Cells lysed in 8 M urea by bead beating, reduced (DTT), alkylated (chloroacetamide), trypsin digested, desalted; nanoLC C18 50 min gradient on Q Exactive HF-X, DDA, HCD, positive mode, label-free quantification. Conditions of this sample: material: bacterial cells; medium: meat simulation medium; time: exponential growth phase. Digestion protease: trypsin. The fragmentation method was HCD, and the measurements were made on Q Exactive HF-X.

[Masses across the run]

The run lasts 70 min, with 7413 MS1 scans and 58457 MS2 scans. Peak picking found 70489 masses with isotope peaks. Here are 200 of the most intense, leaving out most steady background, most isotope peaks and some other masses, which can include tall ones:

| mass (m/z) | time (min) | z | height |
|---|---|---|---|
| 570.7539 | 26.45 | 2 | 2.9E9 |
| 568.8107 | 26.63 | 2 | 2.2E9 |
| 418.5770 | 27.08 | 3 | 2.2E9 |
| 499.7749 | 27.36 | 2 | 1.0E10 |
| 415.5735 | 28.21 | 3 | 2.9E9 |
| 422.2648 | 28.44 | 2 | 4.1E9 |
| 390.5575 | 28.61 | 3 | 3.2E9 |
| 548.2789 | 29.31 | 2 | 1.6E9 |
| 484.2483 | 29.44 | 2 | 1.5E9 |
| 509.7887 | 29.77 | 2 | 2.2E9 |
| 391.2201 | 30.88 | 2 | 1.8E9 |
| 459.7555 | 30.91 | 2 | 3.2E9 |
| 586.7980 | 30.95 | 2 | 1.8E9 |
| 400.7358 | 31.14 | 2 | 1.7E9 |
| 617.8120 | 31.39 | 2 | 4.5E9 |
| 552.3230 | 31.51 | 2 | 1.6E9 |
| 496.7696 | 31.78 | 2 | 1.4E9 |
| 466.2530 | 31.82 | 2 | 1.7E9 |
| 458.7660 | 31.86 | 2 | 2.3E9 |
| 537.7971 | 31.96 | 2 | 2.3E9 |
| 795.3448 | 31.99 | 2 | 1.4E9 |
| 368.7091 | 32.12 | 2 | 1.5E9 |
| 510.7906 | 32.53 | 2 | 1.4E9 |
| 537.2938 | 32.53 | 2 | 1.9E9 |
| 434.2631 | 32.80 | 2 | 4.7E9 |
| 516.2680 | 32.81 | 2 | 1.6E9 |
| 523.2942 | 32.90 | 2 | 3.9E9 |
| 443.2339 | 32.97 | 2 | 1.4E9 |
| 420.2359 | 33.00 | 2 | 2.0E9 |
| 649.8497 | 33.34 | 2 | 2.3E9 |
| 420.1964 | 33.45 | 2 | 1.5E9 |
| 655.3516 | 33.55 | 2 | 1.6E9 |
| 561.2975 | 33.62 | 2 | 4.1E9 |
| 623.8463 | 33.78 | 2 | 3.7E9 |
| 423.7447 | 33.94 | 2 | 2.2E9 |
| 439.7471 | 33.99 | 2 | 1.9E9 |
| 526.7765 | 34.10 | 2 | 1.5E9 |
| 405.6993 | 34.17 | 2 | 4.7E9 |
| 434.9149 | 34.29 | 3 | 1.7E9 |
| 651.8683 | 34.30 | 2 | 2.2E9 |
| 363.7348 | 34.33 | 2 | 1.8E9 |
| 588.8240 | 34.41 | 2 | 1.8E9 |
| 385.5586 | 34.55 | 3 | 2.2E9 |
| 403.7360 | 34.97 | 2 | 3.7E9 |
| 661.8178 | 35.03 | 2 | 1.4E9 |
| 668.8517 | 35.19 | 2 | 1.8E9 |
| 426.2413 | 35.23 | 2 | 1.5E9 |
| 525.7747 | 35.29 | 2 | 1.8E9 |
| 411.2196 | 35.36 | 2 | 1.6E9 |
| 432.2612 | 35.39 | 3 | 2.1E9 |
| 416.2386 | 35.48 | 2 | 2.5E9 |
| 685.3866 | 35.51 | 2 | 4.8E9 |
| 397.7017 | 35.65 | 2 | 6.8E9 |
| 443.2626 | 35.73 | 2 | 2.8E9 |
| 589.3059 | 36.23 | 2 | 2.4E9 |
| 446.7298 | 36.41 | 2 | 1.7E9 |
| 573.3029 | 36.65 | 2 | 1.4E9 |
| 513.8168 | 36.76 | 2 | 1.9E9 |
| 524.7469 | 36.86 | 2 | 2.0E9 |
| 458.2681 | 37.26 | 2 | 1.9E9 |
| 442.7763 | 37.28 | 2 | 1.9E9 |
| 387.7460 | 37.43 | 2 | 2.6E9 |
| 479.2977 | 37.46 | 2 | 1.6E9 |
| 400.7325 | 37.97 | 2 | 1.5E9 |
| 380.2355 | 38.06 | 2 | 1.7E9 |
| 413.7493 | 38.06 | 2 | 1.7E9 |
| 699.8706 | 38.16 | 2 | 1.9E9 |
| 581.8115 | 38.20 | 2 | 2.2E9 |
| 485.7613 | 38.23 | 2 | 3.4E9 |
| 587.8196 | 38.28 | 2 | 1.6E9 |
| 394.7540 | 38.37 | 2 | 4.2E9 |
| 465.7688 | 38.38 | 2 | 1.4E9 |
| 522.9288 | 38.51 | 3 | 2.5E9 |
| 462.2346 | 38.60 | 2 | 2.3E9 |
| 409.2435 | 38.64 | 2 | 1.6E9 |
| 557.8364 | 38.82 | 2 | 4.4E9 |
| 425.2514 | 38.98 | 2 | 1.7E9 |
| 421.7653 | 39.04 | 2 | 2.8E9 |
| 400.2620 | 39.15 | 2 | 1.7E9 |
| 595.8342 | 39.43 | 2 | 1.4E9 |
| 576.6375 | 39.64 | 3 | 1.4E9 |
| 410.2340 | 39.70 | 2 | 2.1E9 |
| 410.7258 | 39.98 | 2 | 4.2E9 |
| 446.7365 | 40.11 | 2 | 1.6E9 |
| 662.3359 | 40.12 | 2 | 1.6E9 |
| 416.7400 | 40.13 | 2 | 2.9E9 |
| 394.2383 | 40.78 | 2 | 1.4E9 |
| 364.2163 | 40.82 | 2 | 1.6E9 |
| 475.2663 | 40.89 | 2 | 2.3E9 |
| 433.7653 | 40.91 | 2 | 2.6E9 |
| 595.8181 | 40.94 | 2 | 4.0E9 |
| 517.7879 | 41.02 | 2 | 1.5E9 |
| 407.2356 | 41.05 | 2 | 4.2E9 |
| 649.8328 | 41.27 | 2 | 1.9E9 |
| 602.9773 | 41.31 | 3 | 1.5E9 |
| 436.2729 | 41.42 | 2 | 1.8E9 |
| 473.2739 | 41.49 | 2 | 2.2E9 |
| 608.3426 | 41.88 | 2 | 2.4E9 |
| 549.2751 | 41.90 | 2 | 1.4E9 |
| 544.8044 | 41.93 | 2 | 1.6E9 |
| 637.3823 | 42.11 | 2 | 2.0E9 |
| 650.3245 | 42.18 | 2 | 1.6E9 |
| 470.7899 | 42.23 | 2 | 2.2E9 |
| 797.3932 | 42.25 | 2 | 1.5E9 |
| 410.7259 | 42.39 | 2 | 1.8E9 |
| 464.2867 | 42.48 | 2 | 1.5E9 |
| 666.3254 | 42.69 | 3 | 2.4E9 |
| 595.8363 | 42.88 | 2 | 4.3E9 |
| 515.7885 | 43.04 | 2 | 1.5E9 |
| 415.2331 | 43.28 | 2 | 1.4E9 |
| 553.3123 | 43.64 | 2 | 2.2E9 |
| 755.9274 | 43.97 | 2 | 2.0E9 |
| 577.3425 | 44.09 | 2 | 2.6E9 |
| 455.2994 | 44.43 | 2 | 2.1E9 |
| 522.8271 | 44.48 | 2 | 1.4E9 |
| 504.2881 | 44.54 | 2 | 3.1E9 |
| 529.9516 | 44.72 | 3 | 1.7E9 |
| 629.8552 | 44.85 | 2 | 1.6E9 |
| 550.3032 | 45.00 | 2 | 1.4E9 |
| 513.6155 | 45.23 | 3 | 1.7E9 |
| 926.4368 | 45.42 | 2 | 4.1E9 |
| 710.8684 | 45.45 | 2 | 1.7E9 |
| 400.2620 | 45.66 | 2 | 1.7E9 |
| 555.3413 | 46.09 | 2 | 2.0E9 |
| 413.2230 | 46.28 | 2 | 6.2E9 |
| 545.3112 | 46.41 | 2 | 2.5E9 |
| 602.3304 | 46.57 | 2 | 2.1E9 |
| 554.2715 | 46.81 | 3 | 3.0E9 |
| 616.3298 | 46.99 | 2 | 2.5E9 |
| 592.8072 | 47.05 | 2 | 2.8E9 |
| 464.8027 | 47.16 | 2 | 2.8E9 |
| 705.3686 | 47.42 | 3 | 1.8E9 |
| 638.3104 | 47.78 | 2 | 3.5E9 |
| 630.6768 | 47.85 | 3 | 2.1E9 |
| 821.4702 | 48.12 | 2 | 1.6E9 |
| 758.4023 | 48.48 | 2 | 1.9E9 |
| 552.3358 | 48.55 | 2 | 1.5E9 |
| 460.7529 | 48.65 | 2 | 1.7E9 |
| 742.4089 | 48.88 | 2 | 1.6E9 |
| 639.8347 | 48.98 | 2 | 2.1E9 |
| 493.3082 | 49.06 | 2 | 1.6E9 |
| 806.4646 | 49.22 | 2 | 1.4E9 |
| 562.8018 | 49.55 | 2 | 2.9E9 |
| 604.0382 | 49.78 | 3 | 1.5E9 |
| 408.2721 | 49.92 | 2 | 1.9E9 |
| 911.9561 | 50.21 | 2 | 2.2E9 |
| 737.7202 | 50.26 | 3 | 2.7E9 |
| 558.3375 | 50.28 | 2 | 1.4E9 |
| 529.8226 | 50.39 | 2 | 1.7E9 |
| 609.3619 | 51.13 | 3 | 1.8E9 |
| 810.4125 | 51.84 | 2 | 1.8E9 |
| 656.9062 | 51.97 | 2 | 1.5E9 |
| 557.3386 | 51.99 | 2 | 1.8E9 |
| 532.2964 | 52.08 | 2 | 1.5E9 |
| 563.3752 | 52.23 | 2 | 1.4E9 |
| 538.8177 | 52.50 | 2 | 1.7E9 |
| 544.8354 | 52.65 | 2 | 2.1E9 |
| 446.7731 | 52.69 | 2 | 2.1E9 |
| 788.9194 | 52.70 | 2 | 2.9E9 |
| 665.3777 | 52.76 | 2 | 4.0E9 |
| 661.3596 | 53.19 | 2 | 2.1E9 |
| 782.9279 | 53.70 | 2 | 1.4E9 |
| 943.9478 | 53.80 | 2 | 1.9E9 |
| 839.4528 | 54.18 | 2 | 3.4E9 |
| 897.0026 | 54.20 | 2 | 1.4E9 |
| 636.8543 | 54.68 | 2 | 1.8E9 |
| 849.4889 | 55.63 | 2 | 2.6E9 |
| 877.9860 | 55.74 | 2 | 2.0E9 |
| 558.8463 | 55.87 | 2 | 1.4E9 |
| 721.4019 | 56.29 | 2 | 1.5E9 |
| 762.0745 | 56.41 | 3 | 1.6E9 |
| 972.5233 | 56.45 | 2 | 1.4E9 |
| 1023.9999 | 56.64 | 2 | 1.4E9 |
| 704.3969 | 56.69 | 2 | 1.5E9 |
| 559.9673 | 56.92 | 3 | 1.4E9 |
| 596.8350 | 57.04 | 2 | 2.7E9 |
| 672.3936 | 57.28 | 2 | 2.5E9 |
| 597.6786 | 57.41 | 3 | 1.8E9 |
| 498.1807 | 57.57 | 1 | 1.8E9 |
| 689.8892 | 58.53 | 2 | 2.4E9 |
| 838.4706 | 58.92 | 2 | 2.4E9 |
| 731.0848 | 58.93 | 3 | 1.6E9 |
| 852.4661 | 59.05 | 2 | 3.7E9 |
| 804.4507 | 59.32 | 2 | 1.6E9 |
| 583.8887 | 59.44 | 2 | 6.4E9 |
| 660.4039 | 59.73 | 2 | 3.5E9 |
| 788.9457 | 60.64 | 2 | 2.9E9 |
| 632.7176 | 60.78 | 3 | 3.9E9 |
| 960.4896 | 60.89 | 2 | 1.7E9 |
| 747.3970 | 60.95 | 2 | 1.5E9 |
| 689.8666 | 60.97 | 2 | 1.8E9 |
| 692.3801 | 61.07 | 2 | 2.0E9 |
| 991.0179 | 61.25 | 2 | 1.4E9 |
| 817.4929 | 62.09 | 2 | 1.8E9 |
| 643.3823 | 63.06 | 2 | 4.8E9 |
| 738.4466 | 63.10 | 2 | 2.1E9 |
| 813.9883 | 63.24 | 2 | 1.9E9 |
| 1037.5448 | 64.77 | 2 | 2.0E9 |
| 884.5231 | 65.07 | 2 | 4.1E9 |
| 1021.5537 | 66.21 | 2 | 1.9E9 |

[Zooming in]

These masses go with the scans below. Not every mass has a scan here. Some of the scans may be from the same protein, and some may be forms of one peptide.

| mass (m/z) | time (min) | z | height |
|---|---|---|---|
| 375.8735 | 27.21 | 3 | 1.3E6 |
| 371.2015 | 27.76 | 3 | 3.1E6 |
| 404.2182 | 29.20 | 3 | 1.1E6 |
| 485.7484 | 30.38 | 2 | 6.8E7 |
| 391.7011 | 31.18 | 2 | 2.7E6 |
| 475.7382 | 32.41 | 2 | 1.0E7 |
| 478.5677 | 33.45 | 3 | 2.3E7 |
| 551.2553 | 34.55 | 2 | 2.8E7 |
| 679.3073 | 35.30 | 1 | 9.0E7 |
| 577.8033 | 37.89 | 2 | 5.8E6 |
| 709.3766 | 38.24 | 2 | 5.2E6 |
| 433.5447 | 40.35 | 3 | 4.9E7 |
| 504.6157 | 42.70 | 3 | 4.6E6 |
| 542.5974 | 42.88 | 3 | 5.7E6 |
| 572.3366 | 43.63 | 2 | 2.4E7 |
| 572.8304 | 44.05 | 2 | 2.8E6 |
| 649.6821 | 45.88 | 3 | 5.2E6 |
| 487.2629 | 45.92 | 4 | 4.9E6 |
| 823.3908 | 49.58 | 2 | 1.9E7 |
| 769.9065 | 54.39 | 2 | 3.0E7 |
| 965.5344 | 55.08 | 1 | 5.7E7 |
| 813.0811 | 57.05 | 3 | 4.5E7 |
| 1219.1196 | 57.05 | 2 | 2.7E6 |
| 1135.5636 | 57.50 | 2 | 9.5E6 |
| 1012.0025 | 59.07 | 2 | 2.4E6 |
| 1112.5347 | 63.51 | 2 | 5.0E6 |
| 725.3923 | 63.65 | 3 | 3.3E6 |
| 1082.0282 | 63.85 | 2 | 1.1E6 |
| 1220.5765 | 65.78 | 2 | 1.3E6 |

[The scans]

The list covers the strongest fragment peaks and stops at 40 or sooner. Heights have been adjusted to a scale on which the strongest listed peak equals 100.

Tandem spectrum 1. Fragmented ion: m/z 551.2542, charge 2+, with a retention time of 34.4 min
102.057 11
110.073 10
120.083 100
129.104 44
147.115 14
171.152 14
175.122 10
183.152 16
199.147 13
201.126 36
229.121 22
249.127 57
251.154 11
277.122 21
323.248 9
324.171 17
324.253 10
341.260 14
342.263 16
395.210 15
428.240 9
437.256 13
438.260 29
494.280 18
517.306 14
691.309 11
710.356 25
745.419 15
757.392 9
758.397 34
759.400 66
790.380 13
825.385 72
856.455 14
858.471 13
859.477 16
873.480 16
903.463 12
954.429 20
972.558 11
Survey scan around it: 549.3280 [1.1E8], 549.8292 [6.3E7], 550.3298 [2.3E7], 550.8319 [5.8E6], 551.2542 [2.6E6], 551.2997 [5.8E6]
First choice: FEDSEVGYR (very strong, 99%)
Source protein: Ribosome biogenesis GTPase A (ylqF, A0A1D2LWK7)
Peaks accounted for: 102.057: imm E, 120.083: imm F, 175.122: y1, 249.127: a2, 277.122: b2, 395.210: y3, 494.280: y4, 710.356: y6, 825.385: y7, 954.429: y8

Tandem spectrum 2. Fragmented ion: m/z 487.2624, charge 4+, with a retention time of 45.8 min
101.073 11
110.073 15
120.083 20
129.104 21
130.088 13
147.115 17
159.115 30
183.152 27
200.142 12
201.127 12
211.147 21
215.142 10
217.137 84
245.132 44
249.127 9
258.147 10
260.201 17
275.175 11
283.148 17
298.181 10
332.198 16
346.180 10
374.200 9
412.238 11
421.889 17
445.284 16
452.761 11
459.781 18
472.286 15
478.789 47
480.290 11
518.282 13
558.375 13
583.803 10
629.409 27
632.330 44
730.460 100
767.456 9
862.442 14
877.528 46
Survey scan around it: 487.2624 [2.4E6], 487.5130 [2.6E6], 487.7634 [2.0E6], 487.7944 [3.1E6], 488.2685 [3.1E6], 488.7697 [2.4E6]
First choice: LPISSANPMMHEIIHQK (very strong, 99%)
Source protein: Ribosome biogenesis GTPase A (ylqF, A0A1D2LWK7)
Peaks accounted for: 101.073: imm Q, 110.073: imm H, 129.104: y1-H2O, 130.088: y1-NH3, 147.115: y1, 183.152: a2, 211.147: b2, 258.147: y2-NH3, 275.175: y2, 298.181: int PIS, 412.238: y3, 421.889: y10^3, 452.761: y7^2, 480.290: b5-H2O, 518.282: y8^2, 583.803: y9^2, 632.330: y10^2, 767.456: y6

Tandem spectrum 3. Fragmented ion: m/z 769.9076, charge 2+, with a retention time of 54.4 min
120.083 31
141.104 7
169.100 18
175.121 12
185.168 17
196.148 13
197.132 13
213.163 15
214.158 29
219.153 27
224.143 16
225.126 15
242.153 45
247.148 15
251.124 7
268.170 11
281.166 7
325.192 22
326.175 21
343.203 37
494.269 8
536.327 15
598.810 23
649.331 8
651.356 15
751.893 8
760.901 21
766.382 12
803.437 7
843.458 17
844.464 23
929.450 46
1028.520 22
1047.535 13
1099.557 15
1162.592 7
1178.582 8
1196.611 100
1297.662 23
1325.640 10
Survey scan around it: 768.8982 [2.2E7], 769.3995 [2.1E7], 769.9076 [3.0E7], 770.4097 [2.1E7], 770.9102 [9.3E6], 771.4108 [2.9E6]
First choice: QLTPAVYDDFTIR (very strong, 99%)
Source protein: Glutamate-1-semialdehyde 2,1-aminomutase (hemL, A0A1D2KDS5)
Peaks accounted for: 120.083: imm F, 141.104: int PA-CO, 169.100: int PA, 175.121: y1, 214.158: a2, 224.143: b2-H2O, 225.126: b2-NH3, 242.153: b2, 268.170: int PAV, 325.192: b3-H2O, 326.175: b3-NH3, 343.203: b3, 494.269: b5-NH3, 536.327: y4, 598.810: y10^2, 649.331: y11^2, 651.356: y5, 760.901: precursor-H2O^2, 766.382: y6, 929.450: y7, 1028.520: y8, 1099.557: y9, 1196.611: y10, 1297.662: y11

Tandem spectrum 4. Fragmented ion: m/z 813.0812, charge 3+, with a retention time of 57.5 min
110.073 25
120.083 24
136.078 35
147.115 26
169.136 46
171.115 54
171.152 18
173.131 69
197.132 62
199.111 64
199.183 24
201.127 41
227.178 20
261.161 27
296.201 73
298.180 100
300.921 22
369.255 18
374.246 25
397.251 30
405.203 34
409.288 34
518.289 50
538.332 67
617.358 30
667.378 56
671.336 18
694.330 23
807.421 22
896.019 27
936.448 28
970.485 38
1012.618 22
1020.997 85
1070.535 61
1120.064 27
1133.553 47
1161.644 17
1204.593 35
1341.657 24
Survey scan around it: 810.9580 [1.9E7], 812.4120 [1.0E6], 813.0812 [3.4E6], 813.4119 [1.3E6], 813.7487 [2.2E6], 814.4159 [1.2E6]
First choice: TPVVGIDVWEHAYYLNYQNR (strong, 90%)
Source protein: Superoxide dismutase (CNY62_09125, A0A291KH79)
Peaks accounted for: 110.073: imm H, 136.078: imm Y, 169.136: int PV-CO, 171.115: a2, 197.132: int PV, 199.111: b2, 296.201: int PVV, 298.180: b3, 369.255: a4, 397.251: b4, 671.336: y10^2, 694.330: y5, 807.421: y6, 970.485: y7, 1020.997: y16^2, 1070.535: y17^2, 1120.064: y18^2, 1133.553: y8, 1204.593: y9, 1341.657: y10

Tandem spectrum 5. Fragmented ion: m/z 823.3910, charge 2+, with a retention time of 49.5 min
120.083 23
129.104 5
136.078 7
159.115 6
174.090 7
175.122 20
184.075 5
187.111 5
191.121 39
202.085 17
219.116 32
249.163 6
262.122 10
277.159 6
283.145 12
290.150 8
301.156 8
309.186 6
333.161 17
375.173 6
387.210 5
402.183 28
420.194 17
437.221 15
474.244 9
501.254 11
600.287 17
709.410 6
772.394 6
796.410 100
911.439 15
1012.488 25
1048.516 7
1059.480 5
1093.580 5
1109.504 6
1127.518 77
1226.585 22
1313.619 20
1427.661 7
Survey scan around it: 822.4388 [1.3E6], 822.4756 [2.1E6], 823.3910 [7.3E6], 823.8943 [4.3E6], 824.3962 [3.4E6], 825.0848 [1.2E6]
First choice: AFNSVDTDPVYFDR (very strong, 99%)
Source protein: Glutamate-1-semialdehyde 2,1-aminomutase (hemL, A0A1D2KDS5)
Peaks accounted for: 120.083: imm F, 136.078: imm Y, 159.115: int SV-CO, 174.090: int NS-CO, 175.122: y1, 184.075: int NS-H2O, 187.111: int SV, 191.121: a2, 202.085: int NS, 219.116: b2, 262.122: int FN, 283.145: int NSV-H2O, 290.150: y2, 301.156: int NSV, 333.161: b3, 402.183: b4-H2O, 420.194: b4, 437.221: y3, 501.254: b5-H2O, 600.287: y4, 796.410: y6, 911.439: y7, 1012.488: y8, 1109.504: y9-H2O, 1127.518: y9, 1226.585: y10, 1313.619: y11, 1427.661: y12

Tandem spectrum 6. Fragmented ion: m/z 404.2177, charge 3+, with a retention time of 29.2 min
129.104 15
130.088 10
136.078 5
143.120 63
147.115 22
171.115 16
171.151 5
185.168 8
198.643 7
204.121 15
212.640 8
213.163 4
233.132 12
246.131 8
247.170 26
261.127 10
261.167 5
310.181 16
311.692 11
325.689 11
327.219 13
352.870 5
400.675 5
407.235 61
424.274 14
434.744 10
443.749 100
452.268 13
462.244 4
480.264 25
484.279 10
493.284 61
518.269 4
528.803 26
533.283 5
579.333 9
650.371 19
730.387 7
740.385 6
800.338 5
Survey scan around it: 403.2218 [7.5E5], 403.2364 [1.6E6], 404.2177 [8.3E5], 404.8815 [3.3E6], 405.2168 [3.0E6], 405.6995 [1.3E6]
First choice: VLVVSDNHGDR (weak, 45%)
Source protein: Phosphoesterase (MX635_11725, A0AAW8RBJ3, Carnobacterium divergens), if the peptide is right
Peaks accounted for: 185.168: a2, 213.163: b2, 400.675: y7^2, 800.338: y7

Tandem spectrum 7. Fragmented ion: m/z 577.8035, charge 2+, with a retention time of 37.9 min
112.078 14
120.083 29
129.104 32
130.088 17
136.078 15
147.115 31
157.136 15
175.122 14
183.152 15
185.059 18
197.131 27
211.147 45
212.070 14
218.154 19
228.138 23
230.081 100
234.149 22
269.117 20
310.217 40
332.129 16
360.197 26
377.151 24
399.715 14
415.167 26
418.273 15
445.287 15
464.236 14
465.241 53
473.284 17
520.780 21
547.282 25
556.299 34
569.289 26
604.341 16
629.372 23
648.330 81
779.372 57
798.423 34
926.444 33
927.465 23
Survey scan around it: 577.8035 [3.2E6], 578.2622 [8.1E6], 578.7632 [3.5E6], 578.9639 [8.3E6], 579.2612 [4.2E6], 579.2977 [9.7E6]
First choice: [+43.0058]-ALEGHADLASK (strong, 85%)
Source protein: Superoxide dismutase (CNY62_09125, A0A291KH79)
Peaks accounted for: 129.104: y1-H2O, 130.088: y1-NH3, 147.115: y1, 228.138: b2, 234.149: y2, 399.715: y8^2, 418.273: y4, 464.236: y9^2, 520.780: y10^2, 569.289: precursor-NH3^2, 604.341: y6, 798.423: y8, 927.465: y9

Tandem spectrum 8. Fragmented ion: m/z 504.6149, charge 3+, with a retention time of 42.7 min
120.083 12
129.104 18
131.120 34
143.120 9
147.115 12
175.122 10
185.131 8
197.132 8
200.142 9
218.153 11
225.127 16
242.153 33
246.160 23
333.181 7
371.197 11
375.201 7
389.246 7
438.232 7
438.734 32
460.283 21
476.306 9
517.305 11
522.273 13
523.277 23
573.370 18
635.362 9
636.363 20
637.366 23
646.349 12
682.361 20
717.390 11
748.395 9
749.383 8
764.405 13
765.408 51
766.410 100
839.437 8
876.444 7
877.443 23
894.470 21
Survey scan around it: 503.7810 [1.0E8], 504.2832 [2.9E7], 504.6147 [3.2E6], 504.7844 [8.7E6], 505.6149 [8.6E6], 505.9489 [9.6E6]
First choice: GGGKPVGELAEAIDAK (strong, 90%)
Source protein: Superoxide dismutase (CNY62_09125, A0A291KH79)
Peaks accounted for: 129.104: y1-H2O, 147.115: y1, 200.142: y2-H2O, 218.153: y2, 333.181: y3, 517.305: y5, 646.349: y6, 682.361: b8, 717.390: y7

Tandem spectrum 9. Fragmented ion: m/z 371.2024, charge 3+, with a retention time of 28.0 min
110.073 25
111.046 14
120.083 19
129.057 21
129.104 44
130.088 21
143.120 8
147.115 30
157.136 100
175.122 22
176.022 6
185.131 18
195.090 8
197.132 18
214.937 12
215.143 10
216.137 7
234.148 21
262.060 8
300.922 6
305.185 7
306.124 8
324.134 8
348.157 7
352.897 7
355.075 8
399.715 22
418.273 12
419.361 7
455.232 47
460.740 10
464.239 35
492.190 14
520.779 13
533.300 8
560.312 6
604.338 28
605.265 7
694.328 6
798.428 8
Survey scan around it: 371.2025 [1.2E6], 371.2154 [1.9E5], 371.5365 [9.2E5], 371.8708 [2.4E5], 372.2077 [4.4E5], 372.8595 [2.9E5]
Against scan 7, this peptide measures about 43.01 Da lighter. Recurring here: that scan's y1, y2, y4, y6, y8, y8^2, y9^2 and y10^2. Moved by the same mass: that scan's b2 to 185.131.
First choice: ALEGHADLASK (very strong, 99%)
Source protein: Superoxide dismutase (CNY62_09125, A0A291KH79)
Peaks accounted for: 110.073: imm H, 129.104: y1-H2O, 130.088: y1-NH3, 147.115: y1, 157.136: a2, 185.131: b2, 195.090: int GH, 216.137: y2-H2O, 234.148: y2, 305.185: y3, 306.124: int EGH-H2O, 324.134: int EGH, 399.715: y8^2, 418.273: y4, 455.232: y9-H2O^2, 464.239: y9^2, 520.779: y10^2, 533.300: y5, 604.338: y6, 694.328: b7, 798.428: y8

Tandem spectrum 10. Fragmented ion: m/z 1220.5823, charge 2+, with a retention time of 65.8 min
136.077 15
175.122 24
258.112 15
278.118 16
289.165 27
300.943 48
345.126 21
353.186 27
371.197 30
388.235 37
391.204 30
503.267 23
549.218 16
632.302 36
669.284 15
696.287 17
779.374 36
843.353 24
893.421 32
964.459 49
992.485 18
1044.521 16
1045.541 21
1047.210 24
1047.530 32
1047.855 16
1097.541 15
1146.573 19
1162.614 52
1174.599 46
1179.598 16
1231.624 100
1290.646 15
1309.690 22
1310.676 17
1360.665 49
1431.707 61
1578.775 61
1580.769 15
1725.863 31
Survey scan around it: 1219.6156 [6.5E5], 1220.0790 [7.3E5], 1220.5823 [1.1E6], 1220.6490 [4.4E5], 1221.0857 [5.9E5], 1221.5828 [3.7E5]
First choice: AGSM[+15.9949]FGFFFAEGPIANFEDVNR picked at isotope +1 (very strong, 99%)
Source protein: Glutamate-1-semialdehyde 2,1-aminomutase (hemL, A0A1D2KDS5)
Peaks accounted for: 175.122: y1, 258.112: int AEG, 289.165: y2, 345.126: b4-H2O, 388.235: y3, 503.267: y4, 549.218: b6-H2O, 632.302: y5, 696.287: b7-H2O, 779.374: y6, 843.353: b8-H2O, 893.421: y7, 964.459: y8, 1174.599: y10, 1231.624: y11, 1360.665: y12, 1431.707: y13, 1578.775: y14

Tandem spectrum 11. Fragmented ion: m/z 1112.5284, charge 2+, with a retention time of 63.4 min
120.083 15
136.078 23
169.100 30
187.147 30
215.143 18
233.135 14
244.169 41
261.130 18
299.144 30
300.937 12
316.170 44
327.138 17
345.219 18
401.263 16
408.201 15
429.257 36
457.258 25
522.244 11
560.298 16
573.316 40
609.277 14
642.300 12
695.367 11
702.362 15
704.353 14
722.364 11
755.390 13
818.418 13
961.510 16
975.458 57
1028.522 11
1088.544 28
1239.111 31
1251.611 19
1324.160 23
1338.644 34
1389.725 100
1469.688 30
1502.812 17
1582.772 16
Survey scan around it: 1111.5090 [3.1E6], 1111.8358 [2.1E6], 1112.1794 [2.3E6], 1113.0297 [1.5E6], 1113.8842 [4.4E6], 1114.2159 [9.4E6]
First choice: YYPAFLMSYLGTDEPMTPK (strong, 90%)
Source protein: Ribosome biogenesis GTPase A (ylqF, A0A1D2LWK7)
Peaks accounted for: 120.083: imm F, 136.078: imm Y, 169.100: int PA, 244.169: y2, 299.144: a2, 316.170: int PAF, 327.138: b2, 345.219: y3, 429.257: int PAFL, 560.298: int PAFLM, 573.316: y5, 642.300: b5, 702.362: y6, 755.390: b6, 975.458: y9, 1088.544: y10, 1251.611: y11, 1338.644: y12, 1469.688: y13, 1582.772: y14
Probable second peptide in the scan: M[+15.9949]IFNSILPPSFPYLNEPTK (2+), giving 261.130: b2, 408.201: b3, 522.244: b4, 609.277: b5, 722.364: b6, 961.510: y8, 1389.725: y12, 1502.812: y13

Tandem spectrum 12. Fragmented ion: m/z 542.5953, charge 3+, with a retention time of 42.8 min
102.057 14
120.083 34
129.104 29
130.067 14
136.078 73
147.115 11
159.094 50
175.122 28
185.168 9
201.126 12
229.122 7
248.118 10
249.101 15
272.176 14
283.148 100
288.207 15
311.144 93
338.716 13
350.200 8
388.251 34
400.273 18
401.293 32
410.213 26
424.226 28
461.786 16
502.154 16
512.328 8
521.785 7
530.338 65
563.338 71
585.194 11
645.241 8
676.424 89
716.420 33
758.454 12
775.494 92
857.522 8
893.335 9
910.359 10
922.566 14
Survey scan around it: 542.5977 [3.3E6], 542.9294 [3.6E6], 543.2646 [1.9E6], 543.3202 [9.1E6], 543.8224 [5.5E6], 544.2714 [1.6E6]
First choice: QHPC[+57.0215]GSNEWEIIR (strong, 90%)
Source protein: DUF951 domain-containing protein (BTBSAS_60085, A0A291BXQ3)
Peaks accounted for: 102.057: imm E, 159.094: imm W, 175.122: y1, 248.118: b2-H2O, 249.101: b2-NH3, 288.207: y2, 350.200: y5-NH3^2, 401.293: y3, 512.328: y4-H2O, 530.338: y4, 645.241: int PC[+57.0215]GSNE, 716.420: y5, 893.335: b8-NH3, 910.359: b8

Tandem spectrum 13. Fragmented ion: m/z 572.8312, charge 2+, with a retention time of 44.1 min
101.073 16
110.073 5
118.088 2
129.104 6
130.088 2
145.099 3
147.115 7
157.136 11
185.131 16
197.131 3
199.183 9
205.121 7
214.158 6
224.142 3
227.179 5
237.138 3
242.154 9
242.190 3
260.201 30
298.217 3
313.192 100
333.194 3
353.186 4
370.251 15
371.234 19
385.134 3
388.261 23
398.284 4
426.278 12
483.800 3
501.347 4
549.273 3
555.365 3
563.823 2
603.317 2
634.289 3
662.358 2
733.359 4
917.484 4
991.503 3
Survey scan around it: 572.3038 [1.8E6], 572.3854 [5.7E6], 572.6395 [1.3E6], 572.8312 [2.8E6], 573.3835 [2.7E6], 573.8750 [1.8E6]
First choice: QLQLLTN[+0.9840]SAR (very weak, 30%)
Source protein: Glutamate-1-semialdehyde 2,1-aminomutase (hemL, A0A1D2KDS5), if the peptide is right
Peaks accounted for: 101.073: a1, 214.158: a2, 224.142: b2-H2O, 242.154: b2, 333.194: y3, 353.186: b3-NH3, 549.273: y5, 563.823: precursor-H2O^2, 662.358: y6

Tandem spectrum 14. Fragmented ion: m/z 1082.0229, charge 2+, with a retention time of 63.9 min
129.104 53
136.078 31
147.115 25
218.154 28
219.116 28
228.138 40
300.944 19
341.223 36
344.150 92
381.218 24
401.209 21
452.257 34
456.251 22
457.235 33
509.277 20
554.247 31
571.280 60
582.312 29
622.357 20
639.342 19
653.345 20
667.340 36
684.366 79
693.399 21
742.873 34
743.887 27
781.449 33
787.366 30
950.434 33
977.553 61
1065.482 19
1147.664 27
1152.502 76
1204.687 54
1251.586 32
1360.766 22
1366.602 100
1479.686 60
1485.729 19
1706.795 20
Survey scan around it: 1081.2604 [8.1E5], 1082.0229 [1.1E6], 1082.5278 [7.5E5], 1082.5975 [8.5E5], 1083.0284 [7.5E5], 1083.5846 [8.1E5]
First choice: DDILNLIDVSDYGYDYAAK (very strong, 98%)
Source protein: Ribosome biogenesis GTPase A (ylqF, A0A1D2LWK7)
Peaks accounted for: 129.104: y1-H2O, 136.078: imm Y, 147.115: y1, 218.154: y2, 228.138: int LN, 341.223: int ILN, 344.150: b3, 452.257: y4, 456.251: int DILN, 457.235: b4, 571.280: b5, 667.340: b6-NH3, 684.366: b6, 787.366: y7, 950.434: y8, 1152.502: y10, 1366.602: y12, 1479.686: y13

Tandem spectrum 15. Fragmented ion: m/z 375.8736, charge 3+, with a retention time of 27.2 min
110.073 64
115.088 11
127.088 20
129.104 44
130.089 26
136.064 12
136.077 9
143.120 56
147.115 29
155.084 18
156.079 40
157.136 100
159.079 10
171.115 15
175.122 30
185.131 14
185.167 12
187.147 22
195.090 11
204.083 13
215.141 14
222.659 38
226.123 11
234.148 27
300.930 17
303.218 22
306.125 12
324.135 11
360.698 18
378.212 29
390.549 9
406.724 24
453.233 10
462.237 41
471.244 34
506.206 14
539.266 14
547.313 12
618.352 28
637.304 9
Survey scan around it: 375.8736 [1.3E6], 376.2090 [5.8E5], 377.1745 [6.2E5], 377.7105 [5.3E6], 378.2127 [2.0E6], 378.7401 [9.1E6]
First choice: not identified

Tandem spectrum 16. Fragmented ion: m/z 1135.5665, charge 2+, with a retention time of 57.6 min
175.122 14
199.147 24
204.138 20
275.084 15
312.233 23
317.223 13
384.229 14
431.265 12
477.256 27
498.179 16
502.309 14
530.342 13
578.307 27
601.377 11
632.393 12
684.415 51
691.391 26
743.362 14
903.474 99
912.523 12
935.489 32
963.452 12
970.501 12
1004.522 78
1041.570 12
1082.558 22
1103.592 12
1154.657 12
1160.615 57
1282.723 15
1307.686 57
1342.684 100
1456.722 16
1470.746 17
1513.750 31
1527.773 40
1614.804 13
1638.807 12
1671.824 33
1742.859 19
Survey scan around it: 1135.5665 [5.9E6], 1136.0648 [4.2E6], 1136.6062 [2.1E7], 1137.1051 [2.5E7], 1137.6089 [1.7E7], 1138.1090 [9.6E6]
First choice: VGINC[+57.0215]AQGYFGVTPDLTC[+57.0215]LGK (very strong, 99%)
Source protein: Glutamate-1-semialdehyde 2,1-aminomutase (hemL, A0A1D2KDS5)
Peaks accounted for: 204.138: y2, 275.084: int NC[+57.0215], 317.223: y3, 384.229: b4, 477.256: y4, 578.307: y5, 691.391: y6, 743.362: b7, 903.474: y8, 963.452: b9, 1004.522: y9, 1103.592: y10, 1160.615: y11, 1307.686: y12, 1470.746: y13, 1527.773: y14, 1638.807: y15-NH3
Probable second peptide in the scan: LLEQYNNIQLEEVPAEVIR (2+), giving 175.122: y1, 684.415: y6, 912.523: y8, 1041.570: y9, 1154.657: y10, 1282.723: y11

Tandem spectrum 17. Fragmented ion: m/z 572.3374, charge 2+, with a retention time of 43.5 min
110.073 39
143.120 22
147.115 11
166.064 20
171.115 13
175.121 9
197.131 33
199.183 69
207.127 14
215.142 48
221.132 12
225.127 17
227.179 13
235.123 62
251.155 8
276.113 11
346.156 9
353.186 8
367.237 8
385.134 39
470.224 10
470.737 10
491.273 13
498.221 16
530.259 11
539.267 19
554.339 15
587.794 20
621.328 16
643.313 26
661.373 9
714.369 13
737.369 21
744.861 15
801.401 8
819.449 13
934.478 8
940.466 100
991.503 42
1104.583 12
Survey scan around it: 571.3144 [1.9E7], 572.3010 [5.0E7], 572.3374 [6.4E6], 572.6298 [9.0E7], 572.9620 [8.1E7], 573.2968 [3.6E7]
First choice: QLQLLTNSAR (weak, 60%)
Source protein: Glutamate-1-semialdehyde 2,1-aminomutase (hemL, A0A1D2KDS5), if the peptide is right
Peaks accounted for: 175.121: y1, 225.127: b2-NH3, 353.186: b3-NH3, 530.259: y5-H2O, 661.373: y6

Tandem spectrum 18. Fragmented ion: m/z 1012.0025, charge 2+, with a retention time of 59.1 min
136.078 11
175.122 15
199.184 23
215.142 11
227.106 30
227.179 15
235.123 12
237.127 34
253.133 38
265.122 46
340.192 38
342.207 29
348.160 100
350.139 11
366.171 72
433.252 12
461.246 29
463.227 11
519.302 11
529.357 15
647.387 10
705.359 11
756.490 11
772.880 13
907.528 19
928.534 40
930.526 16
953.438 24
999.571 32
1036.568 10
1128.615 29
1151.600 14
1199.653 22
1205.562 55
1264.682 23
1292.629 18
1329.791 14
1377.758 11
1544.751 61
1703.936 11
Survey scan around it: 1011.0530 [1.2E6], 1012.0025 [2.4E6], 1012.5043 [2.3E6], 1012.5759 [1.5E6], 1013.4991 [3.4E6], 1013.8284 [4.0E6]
First choice: TYTLPELPYEYSALEPH (strong, 90%)
Source protein: Superoxide dismutase (CNY62_09125, A0A291KH79)
Peaks accounted for: 136.078: imm Y, 215.142: int TL, 227.106: int PE, 235.123: y2-H2O, 237.127: a2, 253.133: y2, 265.122: b2, 340.192: int LPE, 348.160: b3-H2O, 366.171: b3, 461.246: b4-H2O, 705.359: b6, 772.880: y13^2, 1205.562: y10, 1544.751: y13

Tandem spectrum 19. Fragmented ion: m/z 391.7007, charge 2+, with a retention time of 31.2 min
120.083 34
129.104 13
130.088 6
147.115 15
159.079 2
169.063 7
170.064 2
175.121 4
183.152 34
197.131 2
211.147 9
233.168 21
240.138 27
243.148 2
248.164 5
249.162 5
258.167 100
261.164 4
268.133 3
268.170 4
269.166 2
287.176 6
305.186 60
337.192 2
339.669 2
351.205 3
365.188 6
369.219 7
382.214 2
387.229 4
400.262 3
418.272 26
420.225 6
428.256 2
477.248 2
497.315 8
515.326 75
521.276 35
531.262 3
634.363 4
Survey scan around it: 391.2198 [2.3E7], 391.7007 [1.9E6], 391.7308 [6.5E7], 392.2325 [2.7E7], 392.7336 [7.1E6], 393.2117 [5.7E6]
First choice: unknown

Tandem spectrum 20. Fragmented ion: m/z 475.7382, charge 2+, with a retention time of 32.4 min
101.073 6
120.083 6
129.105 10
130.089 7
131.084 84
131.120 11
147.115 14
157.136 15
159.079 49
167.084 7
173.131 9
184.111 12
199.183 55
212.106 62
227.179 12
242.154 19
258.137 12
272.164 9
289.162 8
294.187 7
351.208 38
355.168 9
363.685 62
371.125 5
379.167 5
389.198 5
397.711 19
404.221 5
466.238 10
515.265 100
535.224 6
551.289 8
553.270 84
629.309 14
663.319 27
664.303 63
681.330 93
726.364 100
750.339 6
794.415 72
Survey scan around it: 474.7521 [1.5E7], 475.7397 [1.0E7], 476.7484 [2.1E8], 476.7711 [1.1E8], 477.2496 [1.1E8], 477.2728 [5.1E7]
First choice: ANDVFN[+0.9840]AAK (very weak, 25%); alternatively AN[+0.9840]DVFNAAK (very weak, 10%)
Localization is not certain.
Source protein: Superoxide dismutase (CNY62_09125, A0A291KH79), if the peptide is right
Peaks accounted for, taking the likeliest candidate: 120.083: imm F, 130.089: y1-NH3, 147.115: y1, 272.164: y3-NH3, 404.221: y4, 551.289: y5

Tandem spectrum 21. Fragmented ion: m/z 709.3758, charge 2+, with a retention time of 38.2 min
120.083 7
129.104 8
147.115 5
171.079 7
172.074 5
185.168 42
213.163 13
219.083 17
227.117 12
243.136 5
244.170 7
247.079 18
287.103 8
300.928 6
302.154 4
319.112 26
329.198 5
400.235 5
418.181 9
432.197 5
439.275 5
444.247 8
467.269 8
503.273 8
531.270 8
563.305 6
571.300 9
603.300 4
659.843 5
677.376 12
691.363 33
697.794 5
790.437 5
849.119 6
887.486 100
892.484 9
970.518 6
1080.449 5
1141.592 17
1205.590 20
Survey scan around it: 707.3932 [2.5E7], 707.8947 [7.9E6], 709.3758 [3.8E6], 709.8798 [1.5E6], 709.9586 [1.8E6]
First choice: VIGGGM[+15.9949]PVGAYAGPR (strong, 90%)
Source protein: Glutamate-1-semialdehyde 2,1-aminomutase (hemL, A0A1D2KDS5)
Peaks accounted for: 172.074: int GGG, 185.168: a2, 213.163: b2, 319.112: int GGGM[+15.9949], 329.198: y3, 400.235: y4, 444.247: y9^2, 467.269: b6-CH4SO, 503.273: a6, 531.270: b6, 563.305: y5, 571.300: y13-CH4SO^2, 603.300: y13^2, 659.843: y14^2, 677.376: precursor-CH4SO^2, 691.363: y7, 790.437: y8, 887.486: y9, 1141.592: y13-CH4SO, 1205.590: y13

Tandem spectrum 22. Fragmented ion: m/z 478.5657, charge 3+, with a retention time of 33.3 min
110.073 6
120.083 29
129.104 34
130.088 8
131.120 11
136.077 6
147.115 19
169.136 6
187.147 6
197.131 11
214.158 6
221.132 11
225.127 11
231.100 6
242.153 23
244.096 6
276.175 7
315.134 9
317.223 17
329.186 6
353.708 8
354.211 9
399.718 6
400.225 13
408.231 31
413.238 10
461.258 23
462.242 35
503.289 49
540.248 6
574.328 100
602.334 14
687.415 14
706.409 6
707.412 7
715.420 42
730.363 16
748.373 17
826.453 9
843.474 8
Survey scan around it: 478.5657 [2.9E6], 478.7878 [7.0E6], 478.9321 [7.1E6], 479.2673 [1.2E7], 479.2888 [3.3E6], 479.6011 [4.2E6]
First choice: QLTDGEHIDYSR (weak, 60%)
Source protein: Ribosome biogenesis GTPase A (ylqF, A0A1D2LWK7), if the peptide is right
Peaks accounted for: 110.073: imm H, 136.077: imm Y, 214.158: a2, 225.127: b2-NH3, 242.153: b2, 540.248: y4

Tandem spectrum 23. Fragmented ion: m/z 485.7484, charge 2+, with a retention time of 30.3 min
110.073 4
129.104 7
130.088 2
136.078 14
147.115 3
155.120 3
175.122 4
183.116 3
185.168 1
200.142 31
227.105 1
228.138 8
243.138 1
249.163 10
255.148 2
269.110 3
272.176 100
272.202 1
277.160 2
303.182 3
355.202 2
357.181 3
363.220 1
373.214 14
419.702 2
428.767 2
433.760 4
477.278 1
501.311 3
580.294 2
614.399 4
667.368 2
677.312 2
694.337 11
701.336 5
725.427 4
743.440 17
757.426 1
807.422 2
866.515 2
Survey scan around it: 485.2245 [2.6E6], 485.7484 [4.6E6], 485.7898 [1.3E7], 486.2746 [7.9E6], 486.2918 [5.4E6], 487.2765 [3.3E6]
First choice: YLNYQNR (moderate, 70%)
Source protein: Superoxide dismutase (CNY62_09125, A0A291KH79), if the peptide is right
Peaks accounted for: 136.078: imm Y, 175.122: y1, 249.163: a2, 277.160: b2, 580.294: y4, 677.312: y5-NH3, 694.337: y5, 807.422: y6

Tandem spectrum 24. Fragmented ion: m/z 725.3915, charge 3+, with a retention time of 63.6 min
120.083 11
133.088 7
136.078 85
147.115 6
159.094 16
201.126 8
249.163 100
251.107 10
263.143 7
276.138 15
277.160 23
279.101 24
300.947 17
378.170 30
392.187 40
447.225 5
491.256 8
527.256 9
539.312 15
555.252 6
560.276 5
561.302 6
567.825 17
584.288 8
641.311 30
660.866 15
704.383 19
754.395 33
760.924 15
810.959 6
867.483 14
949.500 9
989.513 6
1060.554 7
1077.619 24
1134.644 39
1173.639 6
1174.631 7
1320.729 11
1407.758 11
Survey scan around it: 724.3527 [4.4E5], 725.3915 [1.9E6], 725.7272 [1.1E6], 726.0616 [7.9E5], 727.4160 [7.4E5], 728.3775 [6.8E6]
First choice: YIDYVLSWGPLILGHANDK (very strong, 99%)
Source protein: Glutamate-1-semialdehyde 2,1-aminomutase (hemL, A0A1D2KDS5)
Peaks accounted for: 136.078: imm Y, 147.115: y1, 159.094: imm W, 201.126: int LS, 249.163: a2, 251.107: int DY-CO, 263.143: int YV, 277.160: b2, 279.101: int DY, 378.170: int DYV, 392.187: b3, 447.225: y4, 491.256: int IDYV, 527.256: a4, 539.312: y10^2, 555.252: b4, 567.825: y11^2, 584.288: y5, 641.311: y6, 660.866: y12^2, 704.383: y13^2, 754.395: y7, 760.924: y14^2, 867.483: y8, 949.500: y17^2, 1077.619: y10, 1134.644: y11, 1320.729: y12, 1407.758: y13

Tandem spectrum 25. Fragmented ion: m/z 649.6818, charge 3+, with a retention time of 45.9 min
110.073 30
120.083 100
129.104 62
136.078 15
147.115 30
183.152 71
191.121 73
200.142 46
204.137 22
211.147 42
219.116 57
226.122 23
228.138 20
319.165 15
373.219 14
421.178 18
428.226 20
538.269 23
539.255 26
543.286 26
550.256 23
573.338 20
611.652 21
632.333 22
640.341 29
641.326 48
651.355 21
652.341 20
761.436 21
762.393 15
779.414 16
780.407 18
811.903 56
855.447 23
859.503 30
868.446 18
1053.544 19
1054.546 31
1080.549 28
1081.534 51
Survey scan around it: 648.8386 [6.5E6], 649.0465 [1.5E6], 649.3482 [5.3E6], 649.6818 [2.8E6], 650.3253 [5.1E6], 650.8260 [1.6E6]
First choice: unidentified

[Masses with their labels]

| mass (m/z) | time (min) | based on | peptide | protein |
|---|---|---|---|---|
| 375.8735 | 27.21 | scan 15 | unknown | - |
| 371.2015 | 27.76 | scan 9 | ALEGHADLASK | Superoxide dismutase (A0A291KH79) |
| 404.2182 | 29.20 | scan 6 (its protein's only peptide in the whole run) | VLVVSDNHGDR (only a guess) | Phosphoesterase (A0AAW8RBJ3), if the peptide is right (rests on one peptide) |
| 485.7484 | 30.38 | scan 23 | YLNYQNR (uncertain) | Superoxide dismutase (A0A291KH79), if the peptide is right |
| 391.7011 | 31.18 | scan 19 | unknown | - |
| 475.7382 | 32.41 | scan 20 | ANDVFN[+0.9840]AAK (only a guess) | Superoxide dismutase (A0A291KH79), if the peptide is right |
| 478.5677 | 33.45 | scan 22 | QLTDGEHIDYSR (uncertain) | ylqF, if the peptide is right |
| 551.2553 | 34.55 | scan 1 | FEDSEVGYR | ylqF |
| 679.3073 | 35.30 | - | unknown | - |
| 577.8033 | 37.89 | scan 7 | [+43.0058]-ALEGHADLASK | Superoxide dismutase (A0A291KH79) |
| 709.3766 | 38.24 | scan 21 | VIGGGM[+15.9949]PVGAYAGPR | hemL |
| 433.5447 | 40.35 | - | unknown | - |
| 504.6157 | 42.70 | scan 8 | GGGKPVGELAEAIDAK | Superoxide dismutase (A0A291KH79) |
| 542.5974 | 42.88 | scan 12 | QHPC[+57.0215]GSNEWEIIR | DUF951 domain-containing protein (A0A291BXQ3) |
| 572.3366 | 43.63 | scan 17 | QLQLLTNSAR (uncertain) | hemL, if the peptide is right |
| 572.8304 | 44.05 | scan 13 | QLQLLTN[+0.9840]SAR (only a guess) | hemL, if the peptide is right |
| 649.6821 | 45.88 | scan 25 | unknown | - |
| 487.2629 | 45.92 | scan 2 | LPISSANPMMHEIIHQK | ylqF |
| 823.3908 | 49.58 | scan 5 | AFNSVDTDPVYFDR | hemL |
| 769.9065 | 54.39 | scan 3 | QLTPAVYDDFTIR | hemL |
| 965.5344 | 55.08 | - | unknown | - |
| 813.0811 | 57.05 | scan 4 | TPVVGIDVWEHAYYLNYQNR | Superoxide dismutase (A0A291KH79) |
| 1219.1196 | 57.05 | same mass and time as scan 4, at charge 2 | TPVVGIDVWEHAYYLNYQNR | Superoxide dismutase (A0A291KH79) |
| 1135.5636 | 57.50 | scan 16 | VGINC[+57.0215]AQGYFGVTPDLTC[+57.0215]LGK | hemL |
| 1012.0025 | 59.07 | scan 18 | TYTLPELPYEYSALEPH | Superoxide dismutase (A0A291KH79) |
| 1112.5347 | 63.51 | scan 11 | YYPAFLMSYLGTDEPMTPK | ylqF |
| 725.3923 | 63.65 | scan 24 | YIDYVLSWGPLILGHANDK | hemL |
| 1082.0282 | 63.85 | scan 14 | DDILNLIDVSDYGYDYAAK | ylqF |
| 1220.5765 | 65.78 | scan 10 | AGSM[+15.9949]FGFFFAEGPIANFEDVNR picked at isotope +1 | hemL |

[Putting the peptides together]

- Scans 1, 2, 11 and 14: 4 peptides of Ribosome biogenesis GTPase A (ylqF, A0A1D2LWK7). These scans cover residues 35-51, 180-188 and 197-234 of its 298 residues. Scan 22 may belong here too.
- Scans 3, 5, 10, 16, 21 and 24: 6 peptides of Glutamate-1-semialdehyde 2,1-aminomutase (hemL, A0A1D2KDS5). These scans cover residues 30-43, 57-75, 250-285, 319-331 and 355-376 of its 437 residues. Scans 13 and 17 may belong here too.
- Scans 4, 7, 8, 9 and 18: 4 peptides of Superoxide dismutase (CNY62_09125, A0A291KH79). These scans cover residues 3-19, 43-53, 94-109 and 159-178 of its 203 residues. Scans 20 and 23 may belong here too.